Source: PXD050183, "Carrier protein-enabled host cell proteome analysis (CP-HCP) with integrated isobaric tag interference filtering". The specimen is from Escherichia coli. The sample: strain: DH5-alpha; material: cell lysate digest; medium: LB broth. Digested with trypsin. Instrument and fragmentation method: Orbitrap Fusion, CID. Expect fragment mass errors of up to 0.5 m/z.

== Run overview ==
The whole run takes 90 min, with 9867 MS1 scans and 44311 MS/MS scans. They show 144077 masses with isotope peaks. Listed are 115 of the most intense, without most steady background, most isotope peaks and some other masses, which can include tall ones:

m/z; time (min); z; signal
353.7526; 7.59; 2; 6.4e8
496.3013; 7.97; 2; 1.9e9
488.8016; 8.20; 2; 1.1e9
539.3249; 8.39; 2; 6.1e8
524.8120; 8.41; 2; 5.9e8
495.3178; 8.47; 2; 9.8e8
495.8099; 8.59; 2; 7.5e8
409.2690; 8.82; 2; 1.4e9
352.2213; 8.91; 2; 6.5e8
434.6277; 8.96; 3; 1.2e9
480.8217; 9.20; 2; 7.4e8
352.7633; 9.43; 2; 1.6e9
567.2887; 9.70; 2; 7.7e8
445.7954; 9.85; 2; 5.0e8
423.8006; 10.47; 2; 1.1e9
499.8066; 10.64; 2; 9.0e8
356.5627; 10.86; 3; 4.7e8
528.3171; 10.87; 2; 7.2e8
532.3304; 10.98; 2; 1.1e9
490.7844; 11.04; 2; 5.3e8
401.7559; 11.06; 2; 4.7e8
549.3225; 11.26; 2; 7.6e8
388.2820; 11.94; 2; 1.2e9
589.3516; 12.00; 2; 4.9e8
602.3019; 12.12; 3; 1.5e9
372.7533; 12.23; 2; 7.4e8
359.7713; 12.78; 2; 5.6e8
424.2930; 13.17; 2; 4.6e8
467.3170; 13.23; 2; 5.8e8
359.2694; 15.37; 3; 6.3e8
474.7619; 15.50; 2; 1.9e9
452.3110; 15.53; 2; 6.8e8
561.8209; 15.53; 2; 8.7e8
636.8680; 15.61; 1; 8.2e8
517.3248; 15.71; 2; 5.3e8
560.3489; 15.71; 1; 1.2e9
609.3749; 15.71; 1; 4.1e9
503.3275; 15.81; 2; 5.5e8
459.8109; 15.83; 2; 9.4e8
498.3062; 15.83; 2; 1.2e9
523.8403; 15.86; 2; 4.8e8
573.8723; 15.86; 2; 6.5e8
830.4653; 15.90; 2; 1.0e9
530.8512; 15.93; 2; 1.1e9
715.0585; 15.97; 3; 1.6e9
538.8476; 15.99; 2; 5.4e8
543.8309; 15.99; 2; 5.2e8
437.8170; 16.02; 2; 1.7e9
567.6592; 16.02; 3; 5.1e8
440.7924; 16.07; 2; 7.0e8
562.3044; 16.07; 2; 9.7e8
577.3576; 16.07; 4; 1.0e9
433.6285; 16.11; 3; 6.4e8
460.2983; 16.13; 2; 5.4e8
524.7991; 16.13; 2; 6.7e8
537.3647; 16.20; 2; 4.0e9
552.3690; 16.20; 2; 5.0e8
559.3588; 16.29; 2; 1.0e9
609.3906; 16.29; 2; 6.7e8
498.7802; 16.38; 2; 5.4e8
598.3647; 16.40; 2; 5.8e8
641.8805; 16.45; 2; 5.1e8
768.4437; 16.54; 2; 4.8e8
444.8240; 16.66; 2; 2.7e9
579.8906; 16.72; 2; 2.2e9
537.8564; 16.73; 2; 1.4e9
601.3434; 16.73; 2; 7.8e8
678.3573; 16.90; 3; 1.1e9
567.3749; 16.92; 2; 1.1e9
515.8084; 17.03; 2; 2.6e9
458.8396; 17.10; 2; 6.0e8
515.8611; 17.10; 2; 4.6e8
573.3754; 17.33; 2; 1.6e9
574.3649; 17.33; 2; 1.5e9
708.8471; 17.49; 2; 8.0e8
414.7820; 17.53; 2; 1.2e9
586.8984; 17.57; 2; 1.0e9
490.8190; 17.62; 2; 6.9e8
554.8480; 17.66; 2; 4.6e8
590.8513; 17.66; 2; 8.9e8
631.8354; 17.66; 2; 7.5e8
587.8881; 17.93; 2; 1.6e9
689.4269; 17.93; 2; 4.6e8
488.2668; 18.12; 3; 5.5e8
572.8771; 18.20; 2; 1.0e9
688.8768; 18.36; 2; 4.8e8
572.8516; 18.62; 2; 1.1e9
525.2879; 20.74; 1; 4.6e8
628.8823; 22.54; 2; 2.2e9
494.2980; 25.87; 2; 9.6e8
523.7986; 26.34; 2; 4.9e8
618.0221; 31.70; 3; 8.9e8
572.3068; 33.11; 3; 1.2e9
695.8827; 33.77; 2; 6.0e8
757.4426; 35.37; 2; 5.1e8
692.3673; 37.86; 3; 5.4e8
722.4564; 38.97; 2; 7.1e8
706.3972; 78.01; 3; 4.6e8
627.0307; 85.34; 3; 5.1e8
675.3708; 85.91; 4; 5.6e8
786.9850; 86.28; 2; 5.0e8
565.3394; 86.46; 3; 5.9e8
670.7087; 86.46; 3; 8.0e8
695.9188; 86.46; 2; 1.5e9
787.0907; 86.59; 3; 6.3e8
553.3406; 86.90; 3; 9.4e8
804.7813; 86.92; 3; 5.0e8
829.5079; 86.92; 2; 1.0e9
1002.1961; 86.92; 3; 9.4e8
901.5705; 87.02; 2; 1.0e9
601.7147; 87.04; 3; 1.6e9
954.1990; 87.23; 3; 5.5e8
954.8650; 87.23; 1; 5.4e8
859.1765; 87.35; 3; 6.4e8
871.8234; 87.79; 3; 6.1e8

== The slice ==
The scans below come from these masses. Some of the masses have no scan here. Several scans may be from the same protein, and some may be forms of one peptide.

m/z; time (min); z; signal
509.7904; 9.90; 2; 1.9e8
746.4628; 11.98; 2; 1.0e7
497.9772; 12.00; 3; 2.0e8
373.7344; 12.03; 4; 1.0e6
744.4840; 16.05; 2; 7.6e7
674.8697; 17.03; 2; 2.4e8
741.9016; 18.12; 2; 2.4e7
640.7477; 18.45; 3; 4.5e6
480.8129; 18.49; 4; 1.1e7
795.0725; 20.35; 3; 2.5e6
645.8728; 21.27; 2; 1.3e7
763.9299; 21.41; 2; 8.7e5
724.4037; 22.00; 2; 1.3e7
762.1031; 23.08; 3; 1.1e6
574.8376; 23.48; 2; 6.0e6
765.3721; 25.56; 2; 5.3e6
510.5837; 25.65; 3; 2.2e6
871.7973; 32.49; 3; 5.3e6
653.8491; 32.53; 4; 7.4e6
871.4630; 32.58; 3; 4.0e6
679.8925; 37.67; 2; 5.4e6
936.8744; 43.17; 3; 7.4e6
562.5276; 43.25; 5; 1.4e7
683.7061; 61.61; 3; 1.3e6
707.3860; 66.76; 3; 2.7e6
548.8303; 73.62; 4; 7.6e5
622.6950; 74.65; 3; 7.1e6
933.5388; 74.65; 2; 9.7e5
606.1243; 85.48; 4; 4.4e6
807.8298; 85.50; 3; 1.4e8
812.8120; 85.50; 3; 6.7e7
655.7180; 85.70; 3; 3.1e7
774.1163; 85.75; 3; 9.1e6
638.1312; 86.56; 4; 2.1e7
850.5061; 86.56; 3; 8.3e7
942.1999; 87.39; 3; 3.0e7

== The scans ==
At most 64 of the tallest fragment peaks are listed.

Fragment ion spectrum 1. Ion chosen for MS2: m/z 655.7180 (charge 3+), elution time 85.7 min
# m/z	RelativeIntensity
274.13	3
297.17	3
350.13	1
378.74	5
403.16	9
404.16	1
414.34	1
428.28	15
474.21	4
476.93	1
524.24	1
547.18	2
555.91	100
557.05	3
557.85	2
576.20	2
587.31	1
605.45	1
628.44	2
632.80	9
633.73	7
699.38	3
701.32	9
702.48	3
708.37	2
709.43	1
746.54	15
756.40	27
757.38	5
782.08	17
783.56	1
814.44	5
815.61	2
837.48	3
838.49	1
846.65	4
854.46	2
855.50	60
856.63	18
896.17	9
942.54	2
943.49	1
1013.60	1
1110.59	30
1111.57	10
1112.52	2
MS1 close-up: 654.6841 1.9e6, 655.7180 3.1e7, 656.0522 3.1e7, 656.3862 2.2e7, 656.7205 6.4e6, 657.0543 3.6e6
Ion assignments:
  274.13 y2 +VR
  403.16 y3 +E
  474.21 y4 +A
  587.31 y5 +I
  701.32 y6 +N
  814.44 y7 +I
  942.54 y8 +Q
  1013.60 y9 +A
  1110.59 y10 +P
  555.91 y10^2
  628.44 b4
  699.38 b5 +A
  756.40 b6 +G
  855.50 b7 +V
  428.28 b7^2
  632.80 b11^2
  746.54 b13^2 +NI
  782.08 b14^2 +A
  846.65 b15^2 +E
  896.17 b16^2 +V
  404.16 y3 M+1
  702.48 y6 M+1
  757.38 b6 M+1
  815.61 y7 M+1
  856.63 b7 M+1
  943.49 y8 M+1
  1111.57 y10 M+1
Peptide: [+229.1629]-VADIAGVPAQINIAEVR
Confidence: 0.99
Source protein: Small ribosomal subunit protein uS3 (rpsC, P0A7V5)

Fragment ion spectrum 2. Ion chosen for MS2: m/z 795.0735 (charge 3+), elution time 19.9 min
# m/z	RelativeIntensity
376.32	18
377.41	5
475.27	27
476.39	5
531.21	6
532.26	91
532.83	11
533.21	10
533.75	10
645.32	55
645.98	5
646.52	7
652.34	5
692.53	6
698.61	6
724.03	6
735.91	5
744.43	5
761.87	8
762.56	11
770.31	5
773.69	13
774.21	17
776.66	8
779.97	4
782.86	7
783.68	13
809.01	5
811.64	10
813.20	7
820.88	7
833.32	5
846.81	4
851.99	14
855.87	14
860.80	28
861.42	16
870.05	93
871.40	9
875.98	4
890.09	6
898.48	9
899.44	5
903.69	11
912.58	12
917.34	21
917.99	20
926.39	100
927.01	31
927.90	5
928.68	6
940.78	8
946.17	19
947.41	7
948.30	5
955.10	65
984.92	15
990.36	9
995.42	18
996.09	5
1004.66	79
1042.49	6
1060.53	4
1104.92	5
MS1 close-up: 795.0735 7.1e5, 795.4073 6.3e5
Ion assignments:
  376.32 y1 +K[+229.1629]
  475.27 y2 +V
  532.26 y3 +G
  645.32 y4 +I
  744.43 y5 +V
  652.34 y10^2
  903.69 y15^2
  984.92 y16^2 +Y
  1042.49 y17^2 +D
  870.05 b16^2
  926.39 b17^2 +I
  955.10 b18^2 +G
  1004.66 b19^2 +V
  860.80 b16-18^2
  917.34 b17-18^2
  995.42 b19-18^2
  377.41 y1 M+1
  476.39 y2 M+1
Peptide: ADIDYNTSEAHTTYGVIGVK[+229.1629]
Confidence: 0.99
Source protein: Small ribosomal subunit protein uS3 (rpsC, P0A7V5)

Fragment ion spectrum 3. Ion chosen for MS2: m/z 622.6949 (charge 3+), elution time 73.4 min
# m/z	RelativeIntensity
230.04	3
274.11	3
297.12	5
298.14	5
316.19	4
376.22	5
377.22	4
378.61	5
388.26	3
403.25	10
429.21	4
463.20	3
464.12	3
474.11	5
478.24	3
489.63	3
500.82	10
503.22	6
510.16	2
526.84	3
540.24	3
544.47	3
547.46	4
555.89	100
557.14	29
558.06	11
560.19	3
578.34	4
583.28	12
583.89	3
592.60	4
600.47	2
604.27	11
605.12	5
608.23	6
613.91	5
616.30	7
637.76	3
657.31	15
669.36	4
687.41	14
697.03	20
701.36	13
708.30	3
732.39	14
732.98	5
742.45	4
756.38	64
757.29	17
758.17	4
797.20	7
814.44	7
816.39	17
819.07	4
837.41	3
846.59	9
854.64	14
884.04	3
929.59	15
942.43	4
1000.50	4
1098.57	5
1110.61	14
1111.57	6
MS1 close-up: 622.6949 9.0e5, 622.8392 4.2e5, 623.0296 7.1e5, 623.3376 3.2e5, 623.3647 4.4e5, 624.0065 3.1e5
Against scan 1, the neutral mass is about 99.07 Da lighter. Shared peaks include that scan's y2, y3, y6, y7, y8, y10 and y10^2. Shifted by that mass, divided by the ion's charge: scan 1's b5 to 600.47 (b4 here), b6 to 657.31 (b5 here), b7 to 756.38 (b6 here), b11^2 to 583.28 (b10^2 here), b13^2 to 697.03 (b12^2 here).
Ion assignments:
  274.11 y2 +VR
  403.25 y3 +E
  701.36 y6 +NIA
  814.44 y7 +I
  942.43 y8 +Q
  1110.61 y10 +PA
  555.89 y10^2
  669.36 y13^2 +AGV
  600.47 b4
  657.31 b5 +G
  756.38 b6 +V
  526.84 b9^2 +PAQ
  583.28 b10^2 +I
  697.03 b12^2 +NI
  732.39 b13^2 +A
  846.59 b15^2 +EV
  388.26 a2
  757.29 b6 M+1
  1111.57 y10 M+1
Peptide: [+229.1629]-ADIAGVPAQINIAEVR
Confidence: 0.99
Source protein: Small ribosomal subunit protein uS3 (rpsC, P0A7V5)

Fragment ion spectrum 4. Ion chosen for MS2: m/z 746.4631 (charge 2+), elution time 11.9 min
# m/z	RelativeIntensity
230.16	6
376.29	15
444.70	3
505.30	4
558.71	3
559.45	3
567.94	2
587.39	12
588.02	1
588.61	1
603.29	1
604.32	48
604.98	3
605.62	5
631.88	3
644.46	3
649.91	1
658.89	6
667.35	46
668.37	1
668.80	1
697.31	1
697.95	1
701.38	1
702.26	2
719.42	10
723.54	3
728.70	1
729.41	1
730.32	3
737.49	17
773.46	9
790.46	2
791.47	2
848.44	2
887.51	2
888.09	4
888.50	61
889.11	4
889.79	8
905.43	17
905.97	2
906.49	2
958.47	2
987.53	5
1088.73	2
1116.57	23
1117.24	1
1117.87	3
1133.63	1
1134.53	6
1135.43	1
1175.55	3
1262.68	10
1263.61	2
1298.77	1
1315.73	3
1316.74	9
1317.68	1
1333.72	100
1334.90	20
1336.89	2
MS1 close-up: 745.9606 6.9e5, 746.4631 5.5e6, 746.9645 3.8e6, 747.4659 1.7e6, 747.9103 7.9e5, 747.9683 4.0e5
Ion assignments:
  376.29 y1 +K[+229.1629]
  505.30 y2 +E
  604.32 y3 +V
  719.42 y4 +D
  905.43 y6 +GE
  587.39 b1 +[+229.1629]-K[+229.1629]
  644.46 b2 +G
  773.46 b3 +E
  888.50 b4 +D
  987.53 b5 +V
  1116.57 b6 +E
  887.51 y6-18
  559.45 a1
  737.49 p-18^2
Peptide: [+229.1629]-K[+229.1629]GEDVEK[+229.1629]
Confidence: 0.99
Source protein: Small ribosomal subunit protein uS3 (rpsC, P0A7V5)

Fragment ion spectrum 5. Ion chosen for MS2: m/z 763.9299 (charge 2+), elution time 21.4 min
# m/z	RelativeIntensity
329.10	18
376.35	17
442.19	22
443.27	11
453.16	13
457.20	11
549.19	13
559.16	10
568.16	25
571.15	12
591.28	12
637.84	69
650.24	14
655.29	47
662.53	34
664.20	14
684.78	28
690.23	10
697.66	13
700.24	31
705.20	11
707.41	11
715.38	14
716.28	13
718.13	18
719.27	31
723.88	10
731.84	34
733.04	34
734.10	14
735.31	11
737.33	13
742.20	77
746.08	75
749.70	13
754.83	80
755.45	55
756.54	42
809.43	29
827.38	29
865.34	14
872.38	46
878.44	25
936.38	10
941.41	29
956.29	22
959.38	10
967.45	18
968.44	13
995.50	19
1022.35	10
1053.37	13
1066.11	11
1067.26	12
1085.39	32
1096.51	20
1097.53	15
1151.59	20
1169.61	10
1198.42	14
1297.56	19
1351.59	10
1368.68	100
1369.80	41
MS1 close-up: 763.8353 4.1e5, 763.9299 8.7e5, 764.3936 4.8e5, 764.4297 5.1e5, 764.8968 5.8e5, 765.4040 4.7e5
Ion assignments:
  376.35 y1 +K[+229.1629]
  591.28 y3 +NT
  662.53 y4 +A
  809.43 y5 +F
  995.50 y6 +W
  1096.51 y7 +T
  865.34 b5
  936.38 b6 +A
  1151.59 b8 +NT
  700.24 b4-18
  754.83 p-18^2
  1097.53 y7 M+1
Peptide: [+229.1629]-NSTWFANTK[+229.1629]
Confidence: 0.98
Source protein: Small ribosomal subunit protein uS3 (rpsC, P0A7V5)

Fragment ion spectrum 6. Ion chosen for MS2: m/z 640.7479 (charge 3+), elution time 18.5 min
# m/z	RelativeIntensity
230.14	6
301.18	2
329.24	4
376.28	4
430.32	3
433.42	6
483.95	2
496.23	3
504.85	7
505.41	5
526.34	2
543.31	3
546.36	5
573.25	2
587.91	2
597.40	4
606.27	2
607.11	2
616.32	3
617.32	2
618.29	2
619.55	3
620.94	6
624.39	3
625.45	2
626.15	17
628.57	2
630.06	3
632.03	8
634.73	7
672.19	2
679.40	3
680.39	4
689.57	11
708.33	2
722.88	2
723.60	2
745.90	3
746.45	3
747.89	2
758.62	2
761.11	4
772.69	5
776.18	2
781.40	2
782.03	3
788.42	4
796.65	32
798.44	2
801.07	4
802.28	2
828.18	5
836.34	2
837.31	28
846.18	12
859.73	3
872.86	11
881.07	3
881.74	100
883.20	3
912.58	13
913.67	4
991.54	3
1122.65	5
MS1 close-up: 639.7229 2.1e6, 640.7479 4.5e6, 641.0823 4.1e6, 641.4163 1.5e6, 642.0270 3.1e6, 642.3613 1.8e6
Ion assignments:
  376.28 y1 +K[+229.1629]
  433.42 y2 +G
  546.36 y3 +I
  758.62 y5 +IV
  912.58 y7 +PG
  620.94 y10^2 +TAR
  689.57 y11^2 +H
  745.90 y12^2 +I
  796.65 y13^2 +T
  329.24 b1 +[+229.1629]-V
  430.32 b2 +T
  543.31 b3 +I
  680.39 b4 +H
  504.85 b7^2 +TAR
  991.54 b7-17
  913.67 y7 M+1
Peptide: [+229.1629]-VTIHTARPGIVIGK[+229.1629]
Confidence: 0.99
Source protein: Small ribosomal subunit protein uS3 (rpsC, P0A7V5)

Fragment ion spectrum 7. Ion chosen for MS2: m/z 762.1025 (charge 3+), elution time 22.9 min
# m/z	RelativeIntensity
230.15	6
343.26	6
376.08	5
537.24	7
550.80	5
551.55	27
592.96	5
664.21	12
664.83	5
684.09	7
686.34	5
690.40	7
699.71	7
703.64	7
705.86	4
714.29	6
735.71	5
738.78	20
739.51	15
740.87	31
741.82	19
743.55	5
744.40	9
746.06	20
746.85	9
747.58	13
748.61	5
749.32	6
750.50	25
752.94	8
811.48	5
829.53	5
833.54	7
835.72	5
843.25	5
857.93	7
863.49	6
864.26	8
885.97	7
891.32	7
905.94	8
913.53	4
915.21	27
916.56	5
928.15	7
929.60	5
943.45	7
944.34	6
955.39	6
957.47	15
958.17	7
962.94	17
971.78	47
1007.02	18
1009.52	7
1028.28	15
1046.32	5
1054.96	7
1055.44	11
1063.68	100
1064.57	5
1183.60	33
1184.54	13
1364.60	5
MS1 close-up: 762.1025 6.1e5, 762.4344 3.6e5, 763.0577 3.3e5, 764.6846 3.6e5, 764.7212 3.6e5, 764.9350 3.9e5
Ion assignments:
  957.47 y9
  1183.60 y11 +PE
  864.26 y13^2 +WK[+229.1629]
  928.15 y14^2 +Q
  744.40 b4
  551.55 b5^2 +K[+229.1629]
  664.21 b7^2 +PE
  750.50 b9^2 +AT
  857.93 b11^2 +TN
  915.21 b12^2 +N
  1007.02 b14^2 +IA
  1055.44 b15^2 +P
  905.94 b12-18^2
  971.78 y15^2 or b13^2
  1184.54 y11 M+1
Peptide: [+229.1629]-ISQWK[+229.1629]PEATTNNIAPR
Confidence: 0.99
Source protein: Octanoyltransferase (lipB, P60721)

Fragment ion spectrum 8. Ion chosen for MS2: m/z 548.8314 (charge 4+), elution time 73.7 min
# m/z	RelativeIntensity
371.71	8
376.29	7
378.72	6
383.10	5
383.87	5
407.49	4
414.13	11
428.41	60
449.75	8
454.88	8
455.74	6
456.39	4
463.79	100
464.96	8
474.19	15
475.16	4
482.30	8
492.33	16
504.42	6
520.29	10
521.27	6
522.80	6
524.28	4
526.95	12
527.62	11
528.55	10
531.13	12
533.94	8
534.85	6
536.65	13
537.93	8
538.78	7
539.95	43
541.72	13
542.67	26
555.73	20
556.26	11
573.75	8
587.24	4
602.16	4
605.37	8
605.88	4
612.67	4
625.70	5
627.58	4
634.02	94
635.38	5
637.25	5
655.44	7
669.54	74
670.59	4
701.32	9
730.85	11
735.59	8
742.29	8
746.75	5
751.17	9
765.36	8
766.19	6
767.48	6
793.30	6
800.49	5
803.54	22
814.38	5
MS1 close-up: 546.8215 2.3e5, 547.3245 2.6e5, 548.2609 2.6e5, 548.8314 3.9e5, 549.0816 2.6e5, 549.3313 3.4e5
Against scan 1, the neutral mass is about 227.16 Da heavier. The peaks in common include that scan's y4, y5, y6, y7 and y10^2. Moved by the same mass, divided by the ion's charge: scan 1's b7^2 to 541.72 (b9^2 here).
Ion assignments:
  474.19 y4
  587.24 y5 +I
  701.32 y6 +N
  814.38 y7 +I
  555.73 y10^2 +PAQ
  634.02 y12^2 +GV
  669.54 y13^2 +A
  556.26 b3 +K[+229.1629]VV
  428.41 b6^2 +ADI
  463.79 b7^2 +A
  492.33 b8^2 +G
  541.72 b9^2 +V
  803.54 b14^2
  475.16 y4 M+1
Peptide: K[+229.1629]VVADIAGVPAQINIAEVR
Confidence: 0.95
Source protein: Small ribosomal subunit protein uS3 (rpsC, P0A7V5)

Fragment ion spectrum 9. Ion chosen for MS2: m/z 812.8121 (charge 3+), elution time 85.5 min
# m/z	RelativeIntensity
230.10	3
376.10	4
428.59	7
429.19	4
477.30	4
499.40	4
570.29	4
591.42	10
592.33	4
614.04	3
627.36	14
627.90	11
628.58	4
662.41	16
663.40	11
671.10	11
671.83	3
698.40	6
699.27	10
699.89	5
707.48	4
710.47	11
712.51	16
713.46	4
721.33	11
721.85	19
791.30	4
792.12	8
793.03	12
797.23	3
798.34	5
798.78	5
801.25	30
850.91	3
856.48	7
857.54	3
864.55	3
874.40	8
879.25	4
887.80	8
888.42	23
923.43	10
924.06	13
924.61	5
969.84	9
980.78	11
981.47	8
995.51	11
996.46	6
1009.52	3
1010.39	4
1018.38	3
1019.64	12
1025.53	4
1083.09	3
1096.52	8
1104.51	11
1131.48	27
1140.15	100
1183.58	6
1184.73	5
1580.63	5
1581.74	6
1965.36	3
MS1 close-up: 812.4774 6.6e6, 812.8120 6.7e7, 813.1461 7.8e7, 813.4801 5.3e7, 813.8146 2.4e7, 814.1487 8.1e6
Against scan 5, this peptide measures about 909.57 Da heavier. The peaks in common include scan 5's y3, y4, y6 and y7.
Ion assignments:
  477.30 y2 +TK[+229.1629]
  591.42 y3 +N
  662.41 y4 +A
  995.51 y6 +WF
  1096.52 y7 +T
  1183.58 y8 +S
  1580.63 y11 +PWN
  969.84 y12^2 +K[+229.1629]
  499.40 b3 +[+229.1629]-GIV
  856.48 b4 +K[+229.1629]
  1140.15 b6 +PW
  627.36 b7^2 +N
  671.10 b8^2 +S
  721.85 b9^2 +T
  888.42 b11^2 +WF
  923.43 b12^2 +A
  980.78 b13^2 +N
  712.51 b9-18^2
  879.25 b11-18^2
  857.54 b4 M+1
  996.46 y6 M+1
  1184.73 y8 M+1
Peptide: [+229.1629]-GIVK[+229.1629]PWNSTWFANTK[+229.1629]
Confidence: 0.99
Source protein: Small ribosomal subunit protein uS3 (rpsC, P0A7V5)

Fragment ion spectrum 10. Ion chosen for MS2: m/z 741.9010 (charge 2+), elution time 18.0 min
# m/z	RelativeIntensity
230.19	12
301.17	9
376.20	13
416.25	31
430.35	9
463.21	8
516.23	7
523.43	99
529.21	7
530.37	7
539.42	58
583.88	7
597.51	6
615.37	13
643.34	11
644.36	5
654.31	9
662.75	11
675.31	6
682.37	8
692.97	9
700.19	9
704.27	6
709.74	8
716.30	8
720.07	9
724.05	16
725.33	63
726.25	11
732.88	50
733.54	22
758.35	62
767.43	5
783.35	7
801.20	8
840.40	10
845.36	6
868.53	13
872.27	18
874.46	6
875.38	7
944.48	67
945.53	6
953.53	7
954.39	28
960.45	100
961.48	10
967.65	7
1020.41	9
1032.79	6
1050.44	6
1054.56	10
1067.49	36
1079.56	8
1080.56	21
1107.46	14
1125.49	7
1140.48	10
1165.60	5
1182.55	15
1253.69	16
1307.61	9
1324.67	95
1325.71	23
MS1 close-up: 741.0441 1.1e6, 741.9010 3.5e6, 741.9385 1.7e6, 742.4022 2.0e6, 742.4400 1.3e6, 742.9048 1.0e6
Ion assignments:
  376.20 y1 +K[+229.1629]
  523.43 y2 +F
  725.33 y4 +SD
  840.40 y5 +D
  953.53 y6 +L
  1067.49 y7 +N
  1182.55 y8 +D
  301.17 b1 +[+229.1629]-A
  416.25 b2 +D
  530.37 b3 +N
  643.34 b4 +L
  758.35 b5 +D
  845.36 b6 +S
  960.45 b7 +D
  1107.46 b8 +F
  1050.44 y7-17
  1165.60 y8-17
  615.37 a4
  732.88 p-18^2
  644.36 b4 M+1
  726.25 y4 M+1
  961.48 b7 M+1
Peptide: [+229.1629]-ADNLDSDFK[+229.1629]
Confidence: 0.99
Source protein: Small ribosomal subunit protein uS3 (rpsC, P0A7V5)

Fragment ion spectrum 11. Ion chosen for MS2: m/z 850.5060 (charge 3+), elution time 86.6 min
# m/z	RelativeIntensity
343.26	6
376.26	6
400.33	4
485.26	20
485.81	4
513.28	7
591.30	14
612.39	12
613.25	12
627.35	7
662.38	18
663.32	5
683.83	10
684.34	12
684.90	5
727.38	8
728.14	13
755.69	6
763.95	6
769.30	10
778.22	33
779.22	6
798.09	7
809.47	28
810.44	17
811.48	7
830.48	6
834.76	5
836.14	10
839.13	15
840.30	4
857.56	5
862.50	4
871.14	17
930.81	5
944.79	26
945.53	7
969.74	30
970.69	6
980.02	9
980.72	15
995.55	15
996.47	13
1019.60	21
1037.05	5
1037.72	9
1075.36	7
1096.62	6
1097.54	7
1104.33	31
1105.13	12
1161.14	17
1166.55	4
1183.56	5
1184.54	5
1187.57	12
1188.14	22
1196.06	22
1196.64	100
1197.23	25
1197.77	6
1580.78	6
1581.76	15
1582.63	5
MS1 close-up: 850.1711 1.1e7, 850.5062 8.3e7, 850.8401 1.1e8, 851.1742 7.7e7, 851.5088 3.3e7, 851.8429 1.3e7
Against scan 9, this peptide measures about 113.08 Da heavier. Recurring here: scan 9's y3, y4, y6, y7, y8 and y11. Shifted by that mass, divided by the ion's charge: that scan's b3 to 612.39 (b4 here), b7^2 to 684.34 (b8^2 here), b8^2 to 727.38 (b9^2 here), b9^2 to 778.22 (b10^2 here), b11^2 to 944.79 (b12^2 here).
Ion assignments:
  376.26 y1 +K[+229.1629]
  591.30 y3 +NT
  662.38 y4 +A
  809.47 y5 +F
  995.55 y6 +W
  1096.62 y7 +T
  1183.56 y8 +S
  1580.78 y11 +PWN
  1104.33 y15^2
  343.26 b1 +[+229.1629]-L
  400.33 b2 +G
  513.28 b3 +I
  612.39 b4 +V
  684.34 b8^2
  727.38 b9^2 +S
  778.22 b10^2 +T
  871.14 b11^2 +W
  944.79 b12^2 +F
  980.02 b13^2 +A
  1037.05 b14^2 +N
  1166.55 y8-17
  485.26 a3 or b5^2
  769.30 b10-18^2 or b10-17^2
  969.74 y12^2 or b5
  663.32 y4 M+1
  810.44 y5 M+1
Peptide: [+229.1629]-LGIVK[+229.1629]PWNSTWFANTK[+229.1629]
Confidence: 0.99
Source protein: Small ribosomal subunit protein uS3 (rpsC, P0A7V5)

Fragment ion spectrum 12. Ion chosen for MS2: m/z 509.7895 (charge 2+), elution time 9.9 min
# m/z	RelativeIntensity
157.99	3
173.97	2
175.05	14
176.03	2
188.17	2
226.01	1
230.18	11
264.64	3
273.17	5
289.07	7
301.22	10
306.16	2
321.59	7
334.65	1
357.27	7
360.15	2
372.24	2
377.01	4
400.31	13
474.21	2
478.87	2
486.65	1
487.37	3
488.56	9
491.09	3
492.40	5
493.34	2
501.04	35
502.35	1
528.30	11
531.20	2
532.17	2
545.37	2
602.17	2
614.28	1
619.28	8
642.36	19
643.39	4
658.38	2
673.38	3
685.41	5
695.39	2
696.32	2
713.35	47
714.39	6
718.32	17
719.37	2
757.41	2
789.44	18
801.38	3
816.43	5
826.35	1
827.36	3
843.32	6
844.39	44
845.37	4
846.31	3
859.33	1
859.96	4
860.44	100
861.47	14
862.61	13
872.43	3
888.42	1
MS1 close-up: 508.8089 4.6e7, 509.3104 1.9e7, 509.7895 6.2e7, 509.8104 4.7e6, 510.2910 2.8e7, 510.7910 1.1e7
Ion assignments:
  175.05 y1 +R
  306.16 y2 +M
  619.28 y5 +QNA
  718.32 y6 +V
  301.22 b1 +[+229.1629]-A
  400.31 b2 +V
  528.30 b3 +Q
  642.36 b4 +N
  713.35 b5 +A
  844.39 b6 +M
  157.99 y1-17
  289.07 y2-17
  474.21 y4-17
  602.17 y5-17
  695.39 b5-18
  827.36 b6-17
  273.17 a1
  372.24 a2
  685.41 a5
  816.43 a6
  501.04 p-18^2
  643.39 b4 M+1
  714.39 b5 M+1
  719.37 y6 M+1
  845.37 b6 M+1
Peptide: [+229.1629]-AVQNAMR
Confidence: 0.99
Source protein: Small ribosomal subunit protein uS3 (rpsC, P0A7V5)

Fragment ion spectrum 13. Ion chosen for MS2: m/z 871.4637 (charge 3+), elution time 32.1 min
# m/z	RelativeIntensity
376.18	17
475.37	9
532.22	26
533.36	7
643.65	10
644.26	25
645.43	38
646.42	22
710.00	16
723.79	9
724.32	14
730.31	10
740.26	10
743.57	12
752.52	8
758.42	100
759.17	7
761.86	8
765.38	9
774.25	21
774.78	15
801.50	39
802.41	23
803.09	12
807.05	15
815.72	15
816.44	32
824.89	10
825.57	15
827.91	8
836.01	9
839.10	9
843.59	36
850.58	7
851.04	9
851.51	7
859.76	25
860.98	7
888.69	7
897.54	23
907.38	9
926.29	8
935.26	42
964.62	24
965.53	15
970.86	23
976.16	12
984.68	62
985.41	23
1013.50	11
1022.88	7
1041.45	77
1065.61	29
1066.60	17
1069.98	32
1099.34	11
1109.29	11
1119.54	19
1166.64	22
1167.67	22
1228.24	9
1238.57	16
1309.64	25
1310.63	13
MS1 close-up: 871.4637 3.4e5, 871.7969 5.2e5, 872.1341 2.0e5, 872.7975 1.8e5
Compared with scan 2, the neutral mass is about 229.17 Da heavier. Recurring here: scan 2's y1, y2, y3 and y4. Shifted by that mass, divided by the ion's charge: that scan's b16^2 to 984.68, b17^2 to 1041.45, b18^2 to 1069.98, b19^2 to 1119.54, y16^2 to 1099.34 (y18^2 here).
Ion assignments:
  376.18 y1 +K[+229.1629]
  475.37 y2 +V
  532.22 y3 +G
  645.43 y4 +I
  801.50 y6 +GV
  964.62 y7 +Y
  1065.61 y8 +T
  1166.64 y9 +T
  752.52 y12^2 +EAH
  1099.34 y18^2
  644.26 b4
  1238.57 b9
  1309.64 b10 +A
  724.32 b11^2 +H
  774.25 b12^2 +T
  824.89 b13^2 +T
  935.26 b15^2 +YG
  984.68 b16^2 +V
  1041.45 b17^2 +I
  1069.98 b18^2 +G
  1119.54 b19^2 +V
  743.57 y12-18^2
  897.54 b14-18^2
  765.38 b12-18^2 or y19-18^3
  802.41 y6 M+1
  965.53 y7 M+1
  1066.60 y8 M+1
  1310.63 b10 M+1
Peptide: [+229.1629]-ADIDYNTSEAHTTYGVIGVK[+229.1629]
Confidence: 0.99
Source protein: Small ribosomal subunit protein uS3 (rpsC, P0A7V5)

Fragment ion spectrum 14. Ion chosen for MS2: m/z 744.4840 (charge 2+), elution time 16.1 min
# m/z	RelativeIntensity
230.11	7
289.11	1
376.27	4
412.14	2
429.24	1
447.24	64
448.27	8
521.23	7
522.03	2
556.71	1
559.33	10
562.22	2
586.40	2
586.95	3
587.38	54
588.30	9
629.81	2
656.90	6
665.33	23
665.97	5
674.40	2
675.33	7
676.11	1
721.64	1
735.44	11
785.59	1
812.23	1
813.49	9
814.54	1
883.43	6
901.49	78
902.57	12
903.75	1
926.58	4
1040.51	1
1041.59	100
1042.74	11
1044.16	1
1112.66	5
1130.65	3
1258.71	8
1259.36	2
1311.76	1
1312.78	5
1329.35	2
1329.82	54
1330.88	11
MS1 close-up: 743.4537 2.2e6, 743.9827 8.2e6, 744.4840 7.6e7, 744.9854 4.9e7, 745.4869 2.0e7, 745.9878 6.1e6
Ion assignments:
  376.27 y1 +K[+229.1629]
  447.24 y2 +A
  562.22 y3 +D
  675.33 y4 +L
  901.49 y6 +PE
  587.38 b1 +[+229.1629]-K[+229.1629]
  813.49 b3 +PE
  926.58 b4 +L
  1041.59 b5 +D
  521.23 b5^2
  1112.66 b6 +A
  429.24 y2-18
  883.43 y6-18
  559.33 a1
  735.44 p-18^2
  448.27 y2 M+1
  588.30 b1 M+1
  814.54 b3 M+1
  902.57 y6 M+1
  1042.74 b5 M+1
Peptide: [+229.1629]-K[+229.1629]PELDAK[+229.1629]
Confidence: 0.98
Source protein: Small ribosomal subunit protein uS3 (rpsC, P0A7V5)

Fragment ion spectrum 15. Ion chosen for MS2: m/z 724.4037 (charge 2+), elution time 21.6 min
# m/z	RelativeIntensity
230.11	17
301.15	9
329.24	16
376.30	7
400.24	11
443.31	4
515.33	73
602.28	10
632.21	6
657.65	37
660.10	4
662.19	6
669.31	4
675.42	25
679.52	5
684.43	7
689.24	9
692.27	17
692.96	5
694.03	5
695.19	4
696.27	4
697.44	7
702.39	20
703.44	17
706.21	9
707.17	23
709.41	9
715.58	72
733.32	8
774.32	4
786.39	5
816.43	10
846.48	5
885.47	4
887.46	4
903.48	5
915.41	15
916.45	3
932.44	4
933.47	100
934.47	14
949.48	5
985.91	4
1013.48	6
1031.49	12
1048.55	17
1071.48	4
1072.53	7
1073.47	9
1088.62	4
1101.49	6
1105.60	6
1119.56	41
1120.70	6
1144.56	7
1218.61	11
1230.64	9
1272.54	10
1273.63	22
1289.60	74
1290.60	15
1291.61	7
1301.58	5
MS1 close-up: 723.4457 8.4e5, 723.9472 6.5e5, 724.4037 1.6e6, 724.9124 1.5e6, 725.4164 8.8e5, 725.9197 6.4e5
Ion assignments:
  632.21 y5
  733.32 y6 +T
  846.48 y7 +I
  933.47 y8 +S
  1048.55 y9 +D
  1119.56 y10 +A
  329.24 b1 +[+229.1629]-V
  400.24 b2 +A
  515.33 b3 +D
  602.28 b4 +S
  816.43 b6 +IT
  903.48 b7 +S
  1031.49 b8 +Q
  1144.56 b9 +L
  1273.63 b10 +E
  915.41 y8-18
  1101.49 y10-18
  697.44 b5-18
  885.47 b7-18
  1013.48 b8-18
  301.15 a1
  715.58 p-18^2
  934.47 y8 M+1
  1120.70 y10 M+1
Peptide: [+229.1629]-VADSITSQLER
Confidence: 0.99
Source protein: Small ribosomal subunit protein uS3 (rpsC, P0A7V5)

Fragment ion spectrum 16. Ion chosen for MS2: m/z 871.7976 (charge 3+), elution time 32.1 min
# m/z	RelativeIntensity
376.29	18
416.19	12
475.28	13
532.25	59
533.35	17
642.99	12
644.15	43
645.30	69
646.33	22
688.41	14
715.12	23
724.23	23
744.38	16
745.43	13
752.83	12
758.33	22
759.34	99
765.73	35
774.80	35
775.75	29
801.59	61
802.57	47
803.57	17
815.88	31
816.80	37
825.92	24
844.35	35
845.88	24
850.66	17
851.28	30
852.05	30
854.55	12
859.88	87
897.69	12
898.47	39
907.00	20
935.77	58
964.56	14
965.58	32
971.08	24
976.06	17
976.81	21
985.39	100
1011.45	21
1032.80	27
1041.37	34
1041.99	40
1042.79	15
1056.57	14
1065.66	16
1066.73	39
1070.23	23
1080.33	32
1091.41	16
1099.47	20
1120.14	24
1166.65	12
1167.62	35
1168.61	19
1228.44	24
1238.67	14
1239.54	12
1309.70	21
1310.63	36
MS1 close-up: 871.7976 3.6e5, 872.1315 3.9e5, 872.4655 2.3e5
Against scan 13, the neutral mass is about 1.00 Da heavier. Shared peaks include that scan's y3, y4, y6, y7, y8, y9, y12^2 and y18^2.
Ion assignments:
  376.29 y1 +K[+229.1629]
  475.28 y2 +V
  532.25 y3 +G
  645.30 y4 +I
  744.38 y5 +V
  801.59 y6 +G
  964.56 y7 +Y
  1065.66 y8 +T
  1166.65 y9 +T
  752.83 y12^2 +EAH
  1099.47 y18^2
  416.19 b2 +[+229.1629]-AD
  644.15 b4 +ID
  1310.63 b10
  724.23 b11^2 +H
  774.80 b12^2 +T
  907.00 b14^2 +TY
  935.77 b15^2 +G
  1041.99 b17^2 +VI
  1070.23 b18^2 +G
  976.06 b16-18^2
  985.39 y16^2 or b16^2
  533.35 y3 M+1
  646.33 y4 M+1
Peptide: [+229.1629]-ADIDYN[+0.9840]TSEAHTTYGVIGVK[+229.1629]
Confidence: 0.55
Source protein: Small ribosomal subunit protein uS3 (rpsC, P0A7V5), if the peptide is right

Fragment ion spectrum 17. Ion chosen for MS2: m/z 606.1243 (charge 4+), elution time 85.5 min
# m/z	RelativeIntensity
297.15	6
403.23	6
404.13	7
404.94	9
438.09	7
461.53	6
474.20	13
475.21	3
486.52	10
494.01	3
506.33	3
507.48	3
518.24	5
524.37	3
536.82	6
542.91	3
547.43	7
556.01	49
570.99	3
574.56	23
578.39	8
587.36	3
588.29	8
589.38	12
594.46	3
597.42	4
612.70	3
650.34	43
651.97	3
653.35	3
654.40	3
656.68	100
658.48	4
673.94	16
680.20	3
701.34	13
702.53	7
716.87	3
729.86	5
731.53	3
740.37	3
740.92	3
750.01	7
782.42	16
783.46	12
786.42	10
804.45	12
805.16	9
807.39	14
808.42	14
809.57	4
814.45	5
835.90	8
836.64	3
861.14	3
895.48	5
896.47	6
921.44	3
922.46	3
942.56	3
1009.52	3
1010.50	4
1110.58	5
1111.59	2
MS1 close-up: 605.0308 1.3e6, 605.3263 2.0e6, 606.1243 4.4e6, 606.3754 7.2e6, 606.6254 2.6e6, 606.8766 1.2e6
Compared with scan 8, this peptide measures about 229.17 Da heavier. The peaks in common include scan 8's y4, y6, y7 and y10^2. Moved by the same mass, divided by the ion's charge: that scan's b9^2 to 656.68.
Ion assignments:
  403.23 y3 +EVR
  474.20 y4 +A
  701.34 y6 +NI
  814.45 y7 +I
  942.56 y8 +Q
  1110.58 y10 +PA
  556.01 y10^2
  486.52 b5^2
  656.68 b9^2
  804.45 b12^2 +PAQ
  861.14 b13^2 +I
  658.48 a2
  475.21 y4 M+1
  702.53 y6 M+1
  1111.59 y10 M+1
Peptide: [+229.1629]-K[+229.1629]VVADIAGVPAQINIAEVR
Confidence: 0.99
Source protein: Small ribosomal subunit protein uS3 (rpsC, P0A7V5)

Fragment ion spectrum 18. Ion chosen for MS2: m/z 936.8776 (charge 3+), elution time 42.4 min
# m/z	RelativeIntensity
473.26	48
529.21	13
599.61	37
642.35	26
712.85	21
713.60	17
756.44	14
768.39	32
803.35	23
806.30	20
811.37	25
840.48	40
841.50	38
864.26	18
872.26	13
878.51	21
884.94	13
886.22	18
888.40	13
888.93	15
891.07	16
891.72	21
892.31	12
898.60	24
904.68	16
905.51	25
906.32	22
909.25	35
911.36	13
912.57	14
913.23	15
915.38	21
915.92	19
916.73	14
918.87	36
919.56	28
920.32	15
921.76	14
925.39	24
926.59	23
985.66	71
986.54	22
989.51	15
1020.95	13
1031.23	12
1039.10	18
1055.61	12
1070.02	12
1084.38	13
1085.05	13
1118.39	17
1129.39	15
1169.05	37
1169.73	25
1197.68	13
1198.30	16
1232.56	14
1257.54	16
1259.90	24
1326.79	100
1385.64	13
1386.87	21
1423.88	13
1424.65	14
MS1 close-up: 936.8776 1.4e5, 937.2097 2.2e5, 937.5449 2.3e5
Ion assignments:
  473.26 y2 +PK[+229.1629]
  840.48 y6
  1197.68 y7 +K[+229.1629]
  599.61 y7^2
  1326.79 y8 +E
  1423.88 y9 +P
  1055.61 y16^2
  1084.38 y17^2 +G
  529.21 b3 +[+229.1629]-GEI
  642.35 b4 +L
  756.44 b6 +GG
  1257.54 b11
  1385.64 b12 +Q
  806.30 b14^2 +PE
  1169.05 b19^2
Peptide: [+229.1629]-GEILGGMAAVEQPEK[+229.1629]PAAQPK[+229.1629]
Confidence: 0.99
Source protein: Small ribosomal subunit protein uS3 (rpsC, P0A7V5)

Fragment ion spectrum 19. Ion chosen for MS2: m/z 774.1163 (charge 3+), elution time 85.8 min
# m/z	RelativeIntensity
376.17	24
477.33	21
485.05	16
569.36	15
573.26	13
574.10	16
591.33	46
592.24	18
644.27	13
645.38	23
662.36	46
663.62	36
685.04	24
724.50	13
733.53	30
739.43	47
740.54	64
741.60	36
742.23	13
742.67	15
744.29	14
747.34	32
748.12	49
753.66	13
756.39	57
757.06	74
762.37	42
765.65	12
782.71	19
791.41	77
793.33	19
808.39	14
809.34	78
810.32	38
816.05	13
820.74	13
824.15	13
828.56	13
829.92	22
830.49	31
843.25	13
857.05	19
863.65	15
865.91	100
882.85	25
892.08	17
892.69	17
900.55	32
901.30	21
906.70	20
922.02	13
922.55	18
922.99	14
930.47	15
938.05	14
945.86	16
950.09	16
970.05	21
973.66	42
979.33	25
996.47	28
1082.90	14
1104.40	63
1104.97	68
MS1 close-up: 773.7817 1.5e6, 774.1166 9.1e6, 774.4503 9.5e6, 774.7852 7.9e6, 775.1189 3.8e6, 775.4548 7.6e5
Against scan 11, the neutral mass is about 229.17 Da lighter. Shared peaks include that scan's y1, y3, y4, y5 and y15^2. Shifted by that mass, divided by the ion's charge: scan 11's b8^2 to 569.36, b10^2 to 663.62, b11^2 to 756.39, b12^2 to 829.92, b13^2 to 865.91.
Ion assignments:
  376.17 y1 +K[+229.1629]
  477.33 y2 +T
  591.33 y3 +N
  662.36 y4 +A
  809.34 y5 +F
  742.23 y10^2
  1104.40 y15^2
  740.54 b5
  569.36 b8^2 +PWN
  663.62 b10^2 +ST
  756.39 b11^2 +W
  829.92 b12^2 +F
  865.91 b13^2 +A
  922.55 b14^2 +N
  645.38 y4-17
  741.60 b5 M+1
  810.32 y5 M+1
Peptide: LGIVK[+229.1629]PWNSTWFANTK[+229.1629]
Confidence: 0.99
Source protein: Small ribosomal subunit protein uS3 (rpsC, P0A7V5)

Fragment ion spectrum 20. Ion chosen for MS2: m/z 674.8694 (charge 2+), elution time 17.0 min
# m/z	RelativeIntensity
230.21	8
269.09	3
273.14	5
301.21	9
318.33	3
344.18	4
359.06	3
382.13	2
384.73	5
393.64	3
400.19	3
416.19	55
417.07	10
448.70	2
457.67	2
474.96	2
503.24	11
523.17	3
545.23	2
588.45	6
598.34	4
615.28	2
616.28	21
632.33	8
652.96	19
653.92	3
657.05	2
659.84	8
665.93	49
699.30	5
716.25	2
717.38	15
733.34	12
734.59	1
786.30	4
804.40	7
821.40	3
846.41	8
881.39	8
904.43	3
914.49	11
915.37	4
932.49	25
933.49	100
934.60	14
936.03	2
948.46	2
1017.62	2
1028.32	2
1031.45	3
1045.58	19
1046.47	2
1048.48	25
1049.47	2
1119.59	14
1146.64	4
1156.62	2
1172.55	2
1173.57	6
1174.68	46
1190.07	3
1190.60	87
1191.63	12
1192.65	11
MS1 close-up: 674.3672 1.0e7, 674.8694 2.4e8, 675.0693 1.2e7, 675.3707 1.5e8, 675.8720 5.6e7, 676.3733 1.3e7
Relative to scan 15, this peptide measures about 99.07 Da lighter. Shared peaks include that scan's y5, y6, y7, y8 and y9. Moved by the same mass: scan 15's b2 to 301.21 (b1 here), b3 to 416.19 (b2 here), b4 to 503.24 (b3 here), b6 to 717.38 (b5 here), b7 to 804.40 (b6 here).
Ion assignments:
  545.23 y4
  632.33 y5 +S
  733.34 y6 +T
  846.41 y7 +I
  933.49 y8 +S
  1048.48 y9 +D
  301.21 b1 +[+229.1629]-A
  416.19 b2 +D
  503.24 b3 +S
  616.28 b4 +I
  717.38 b5 +T
  804.40 b6 +S
  932.49 b7 +Q
  1045.58 b8 +L
  1174.68 b9 +E
  400.19 y3-17
  615.28 y5-17
  716.25 y6-17
  1031.45 y9-17
  598.34 b4-18
  699.30 b5-18
  786.30 b6-18
  914.49 b7-18
  1156.62 b9-18
  273.14 a1
  588.45 a4
  904.43 a7
  1017.62 a8
  1146.64 a9
  665.93 p-18^2
  934.60 y8 M+1
  1046.47 b8 M+1
  1049.47 y9 M+1
Peptide: [+229.1629]-ADSITSQLER
Confidence: 0.99
Source protein: Small ribosomal subunit protein uS3 (rpsC, P0A7V5)

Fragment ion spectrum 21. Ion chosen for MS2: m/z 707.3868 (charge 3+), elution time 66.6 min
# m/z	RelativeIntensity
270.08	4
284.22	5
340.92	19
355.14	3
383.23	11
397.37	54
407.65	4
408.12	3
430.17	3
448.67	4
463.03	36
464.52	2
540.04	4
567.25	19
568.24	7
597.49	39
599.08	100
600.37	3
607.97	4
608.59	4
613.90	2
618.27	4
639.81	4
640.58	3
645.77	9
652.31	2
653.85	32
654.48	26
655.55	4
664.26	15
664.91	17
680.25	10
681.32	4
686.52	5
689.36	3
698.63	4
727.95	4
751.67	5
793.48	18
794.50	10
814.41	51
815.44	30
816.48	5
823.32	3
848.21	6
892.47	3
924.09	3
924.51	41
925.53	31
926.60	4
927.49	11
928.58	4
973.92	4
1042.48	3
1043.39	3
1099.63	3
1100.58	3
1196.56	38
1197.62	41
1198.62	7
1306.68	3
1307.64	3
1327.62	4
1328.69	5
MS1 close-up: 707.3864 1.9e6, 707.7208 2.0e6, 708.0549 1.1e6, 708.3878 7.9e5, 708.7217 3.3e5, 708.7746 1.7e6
Ion assignments:
  618.27 y5
  814.41 y7 +PV
  407.65 y7^2
  927.49 y8 +I
  1042.48 y9 +D
  1099.63 y10 +G
  1196.56 y11 +P
  599.08 y11^2
  1327.62 y12 +M
  664.26 y12^2
  430.17 b2 +[+229.1629]-AE
  567.25 b3 +H
  284.22 b3^2
  680.25 b4 +I
  340.92 b4^2
  793.48 b5 +L
  397.37 b5^2
  924.51 b6 +M
  463.03 b6^2
  597.49 b9^2 +PGD
  1306.68 b10 +I
  653.85 b10^2
  600.37 y5-18
  568.24 b3 M+1
  681.32 b4 M+1
  794.50 b5 M+1
  815.44 y7 M+1
  928.58 y8 M+1
  1100.58 y10 M+1
Peptide: [+229.1629]-AEHILMPGDIPVIQSDR
Confidence: 0.99
Source protein: Octanoyltransferase (lipB, P60721)

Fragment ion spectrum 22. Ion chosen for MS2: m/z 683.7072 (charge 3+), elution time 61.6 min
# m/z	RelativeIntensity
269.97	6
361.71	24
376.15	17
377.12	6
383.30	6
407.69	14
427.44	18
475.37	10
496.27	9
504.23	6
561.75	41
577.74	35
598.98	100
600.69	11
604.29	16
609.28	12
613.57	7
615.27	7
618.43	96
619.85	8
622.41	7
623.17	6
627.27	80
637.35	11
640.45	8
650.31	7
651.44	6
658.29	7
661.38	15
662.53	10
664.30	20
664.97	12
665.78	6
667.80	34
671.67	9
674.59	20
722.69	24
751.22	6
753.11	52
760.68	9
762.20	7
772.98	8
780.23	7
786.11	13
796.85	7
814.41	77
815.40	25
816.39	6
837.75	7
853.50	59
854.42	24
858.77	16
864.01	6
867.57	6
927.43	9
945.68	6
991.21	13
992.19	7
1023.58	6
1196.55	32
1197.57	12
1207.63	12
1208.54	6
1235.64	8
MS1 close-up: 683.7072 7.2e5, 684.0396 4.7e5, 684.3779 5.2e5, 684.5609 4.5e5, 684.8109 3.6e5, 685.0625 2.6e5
Against scan 21, the neutral mass is about 71.04 Da lighter. Shared peaks include that scan's y7, y7^2, y8, y11, y11^2 and y12^2. Moved by the same mass, divided by the ion's charge: that scan's b3 to 496.27 (b2 here), b4 to 609.28 (b3 here), b5^2 to 361.71 (b4^2 here), b6 to 853.50 (b5 here), b6^2 to 427.44 (b5^2 here).
Ion assignments:
  814.41 y7
  407.69 y7^2
  927.43 y8 +I
  1196.55 y11 +PGD
  598.98 y11^2
  664.30 y12^2 +M
  496.27 b2 +[+229.1629]-EH
  609.28 b3 +I
  361.71 b4^2 +L
  853.50 b5 +M
  427.44 b5^2
  504.23 b7^2 +PG
  561.75 b8^2 +D
  1235.64 b9 +I
  772.98 b12^2 +PVI
  618.43 y5 or b9^2
  815.40 y7 M+1
  854.42 b5 M+1
  1197.57 y11 M+1
Peptide: [+229.1629]-EHILMPGDIPVIQSDR
Confidence: 0.99
Source protein: Octanoyltransferase (lipB, P60721)

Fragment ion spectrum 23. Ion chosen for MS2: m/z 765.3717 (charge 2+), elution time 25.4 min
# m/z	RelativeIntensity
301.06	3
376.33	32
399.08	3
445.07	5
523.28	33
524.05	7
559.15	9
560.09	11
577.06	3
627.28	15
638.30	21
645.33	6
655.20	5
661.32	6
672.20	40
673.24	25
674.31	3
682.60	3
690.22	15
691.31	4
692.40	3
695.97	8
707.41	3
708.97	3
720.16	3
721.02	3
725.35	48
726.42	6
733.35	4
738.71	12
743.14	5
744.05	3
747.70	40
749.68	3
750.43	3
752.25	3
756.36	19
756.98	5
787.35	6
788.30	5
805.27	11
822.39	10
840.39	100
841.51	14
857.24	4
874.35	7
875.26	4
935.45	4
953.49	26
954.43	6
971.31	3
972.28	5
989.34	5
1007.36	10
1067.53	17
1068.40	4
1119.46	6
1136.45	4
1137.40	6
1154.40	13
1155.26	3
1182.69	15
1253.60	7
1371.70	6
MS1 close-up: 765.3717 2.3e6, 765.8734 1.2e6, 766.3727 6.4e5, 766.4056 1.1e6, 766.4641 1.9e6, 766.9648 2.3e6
Relative to scan 10, this peptide measures about 46.94 Da heavier. The peaks in common include scan 10's y1, y2, y4, y5, y6, y7 and y8. Moved by the same mass: that scan's b3 to 577.06 (b5 here), b4 to 690.22 (b6 here), b5 to 805.27 (b7 here), b7 to 1007.36 (b9 here), b8 to 1154.40 (b10 here).
Ion assignments:
  376.33 y1 +K[+229.1629]
  523.28 y2 +F
  638.30 y3 +D
  725.35 y4 +S
  840.39 y5 +D
  953.49 y6 +L
  1067.53 y7 +N
  1182.69 y8 +D
  1253.60 y9 +A
  627.28 y9^2
  577.06 b5
  690.22 b6 +L
  805.27 b7 +D
  1007.36 b9 +SD
  1154.40 b10 +F
  707.41 y4-18
  822.39 y5-18
  935.45 y6-18
  445.07 b4-18
  559.15 b5-18
  560.09 b5-17
  672.20 b6-18
  787.35 b7-18
  874.35 b8-18
  989.34 b9-18
  1136.45 b10-18
  1137.40 b10-17
  756.36 p-18^2
  691.31 b6 M+1
  726.42 y4 M+1
  841.51 y5 M+1
  954.43 y6 M+1
  1068.40 y7 M+1
  1155.26 b10 M+1
Peptide: EFADNLDSDFK[+229.1629]
Confidence: 0.99
Source protein: Small ribosomal subunit protein uS3 (rpsC, P0A7V5)

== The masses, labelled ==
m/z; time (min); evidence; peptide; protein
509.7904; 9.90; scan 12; [+229.1629]-AVQNAMR; rpsC
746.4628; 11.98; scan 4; [+229.1629]-K[+229.1629]GEDVEK[+229.1629]; rpsC
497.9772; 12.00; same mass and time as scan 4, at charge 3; [+229.1629]-K[+229.1629]GEDVEK[+229.1629]; rpsC
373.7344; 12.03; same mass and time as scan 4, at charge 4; [+229.1629]-K[+229.1629]GEDVEK[+229.1629]; rpsC
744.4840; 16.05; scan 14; [+229.1629]-K[+229.1629]PELDAK[+229.1629]; rpsC
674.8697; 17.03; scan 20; [+229.1629]-ADSITSQLER; rpsC
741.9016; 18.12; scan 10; [+229.1629]-ADNLDSDFK[+229.1629]; rpsC
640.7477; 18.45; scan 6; [+229.1629]-VTIHTARPGIVIGK[+229.1629]; rpsC
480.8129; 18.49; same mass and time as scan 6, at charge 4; [+229.1629]-VTIHTARPGIVIGK[+229.1629]; rpsC
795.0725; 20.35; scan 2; ADIDYNTSEAHTTYGVIGVK[+229.1629]; rpsC
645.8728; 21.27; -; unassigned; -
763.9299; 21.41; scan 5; [+229.1629]-NSTWFANTK[+229.1629]; rpsC
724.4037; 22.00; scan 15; [+229.1629]-VADSITSQLER; rpsC
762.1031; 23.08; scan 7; [+229.1629]-ISQWK[+229.1629]PEATTNNIAPR; lipB
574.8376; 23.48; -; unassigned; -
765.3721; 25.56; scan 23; EFADNLDSDFK[+229.1629]; rpsC
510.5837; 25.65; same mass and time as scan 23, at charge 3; EFADNLDSDFK[+229.1629]; rpsC
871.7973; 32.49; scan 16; [+229.1629]-ADIDYN[+0.9840]TSEAHTTYGVIGVK[+229.1629] (uncertain); rpsC, if the peptide is right
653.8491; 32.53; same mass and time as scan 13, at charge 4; [+229.1629]-ADIDYNTSEAHTTYGVIGVK[+229.1629]; rpsC
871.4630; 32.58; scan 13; [+229.1629]-ADIDYNTSEAHTTYGVIGVK[+229.1629]; rpsC
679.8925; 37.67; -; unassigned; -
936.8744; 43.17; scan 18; [+229.1629]-GEILGGMAAVEQPEK[+229.1629]PAAQPK[+229.1629]; rpsC
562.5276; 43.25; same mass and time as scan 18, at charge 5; [+229.1629]-GEILGGMAAVEQPEK[+229.1629]PAAQPK[+229.1629]; rpsC
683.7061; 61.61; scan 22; [+229.1629]-EHILMPGDIPVIQSDR; lipB
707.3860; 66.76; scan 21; [+229.1629]-AEHILMPGDIPVIQSDR; lipB
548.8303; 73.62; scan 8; K[+229.1629]VVADIAGVPAQINIAEVR; rpsC
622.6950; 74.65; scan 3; [+229.1629]-ADIAGVPAQINIAEVR; rpsC
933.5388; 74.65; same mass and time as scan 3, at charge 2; [+229.1629]-ADIAGVPAQINIAEVR; rpsC
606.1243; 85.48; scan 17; [+229.1629]-K[+229.1629]VVADIAGVPAQINIAEVR; rpsC
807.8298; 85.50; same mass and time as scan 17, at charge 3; [+229.1629]-K[+229.1629]VVADIAGVPAQINIAEVR; rpsC
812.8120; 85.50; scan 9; [+229.1629]-GIVK[+229.1629]PWNSTWFANTK[+229.1629]; rpsC
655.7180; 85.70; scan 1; [+229.1629]-VADIAGVPAQINIAEVR; rpsC
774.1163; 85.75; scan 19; LGIVK[+229.1629]PWNSTWFANTK[+229.1629]; rpsC
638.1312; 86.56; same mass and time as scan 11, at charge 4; [+229.1629]-LGIVK[+229.1629]PWNSTWFANTK[+229.1629]; rpsC
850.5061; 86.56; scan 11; [+229.1629]-LGIVK[+229.1629]PWNSTWFANTK[+229.1629]; rpsC
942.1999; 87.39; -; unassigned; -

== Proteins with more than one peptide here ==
- Scans 1, 2, 3, 4, 5, 6, 8, 9, 10, 11, 12, 13, 14, 15, 17, 18, 19, 20 and 23: 16 peptides of Small ribosomal subunit protein uS3 (rpsC, P0A7V5). These scans cover residues 12-38, 66-86, 89-114, 116-126, 137-143, 180-199 and 205-225 of its 233 residues. Scan 16 may belong here too.
- Scans 7, 21 and 22: 3 peptides of Octanoyltransferase (lipB, P60721). These scans cover residues 55-71 and 179-194 of its 213 residues.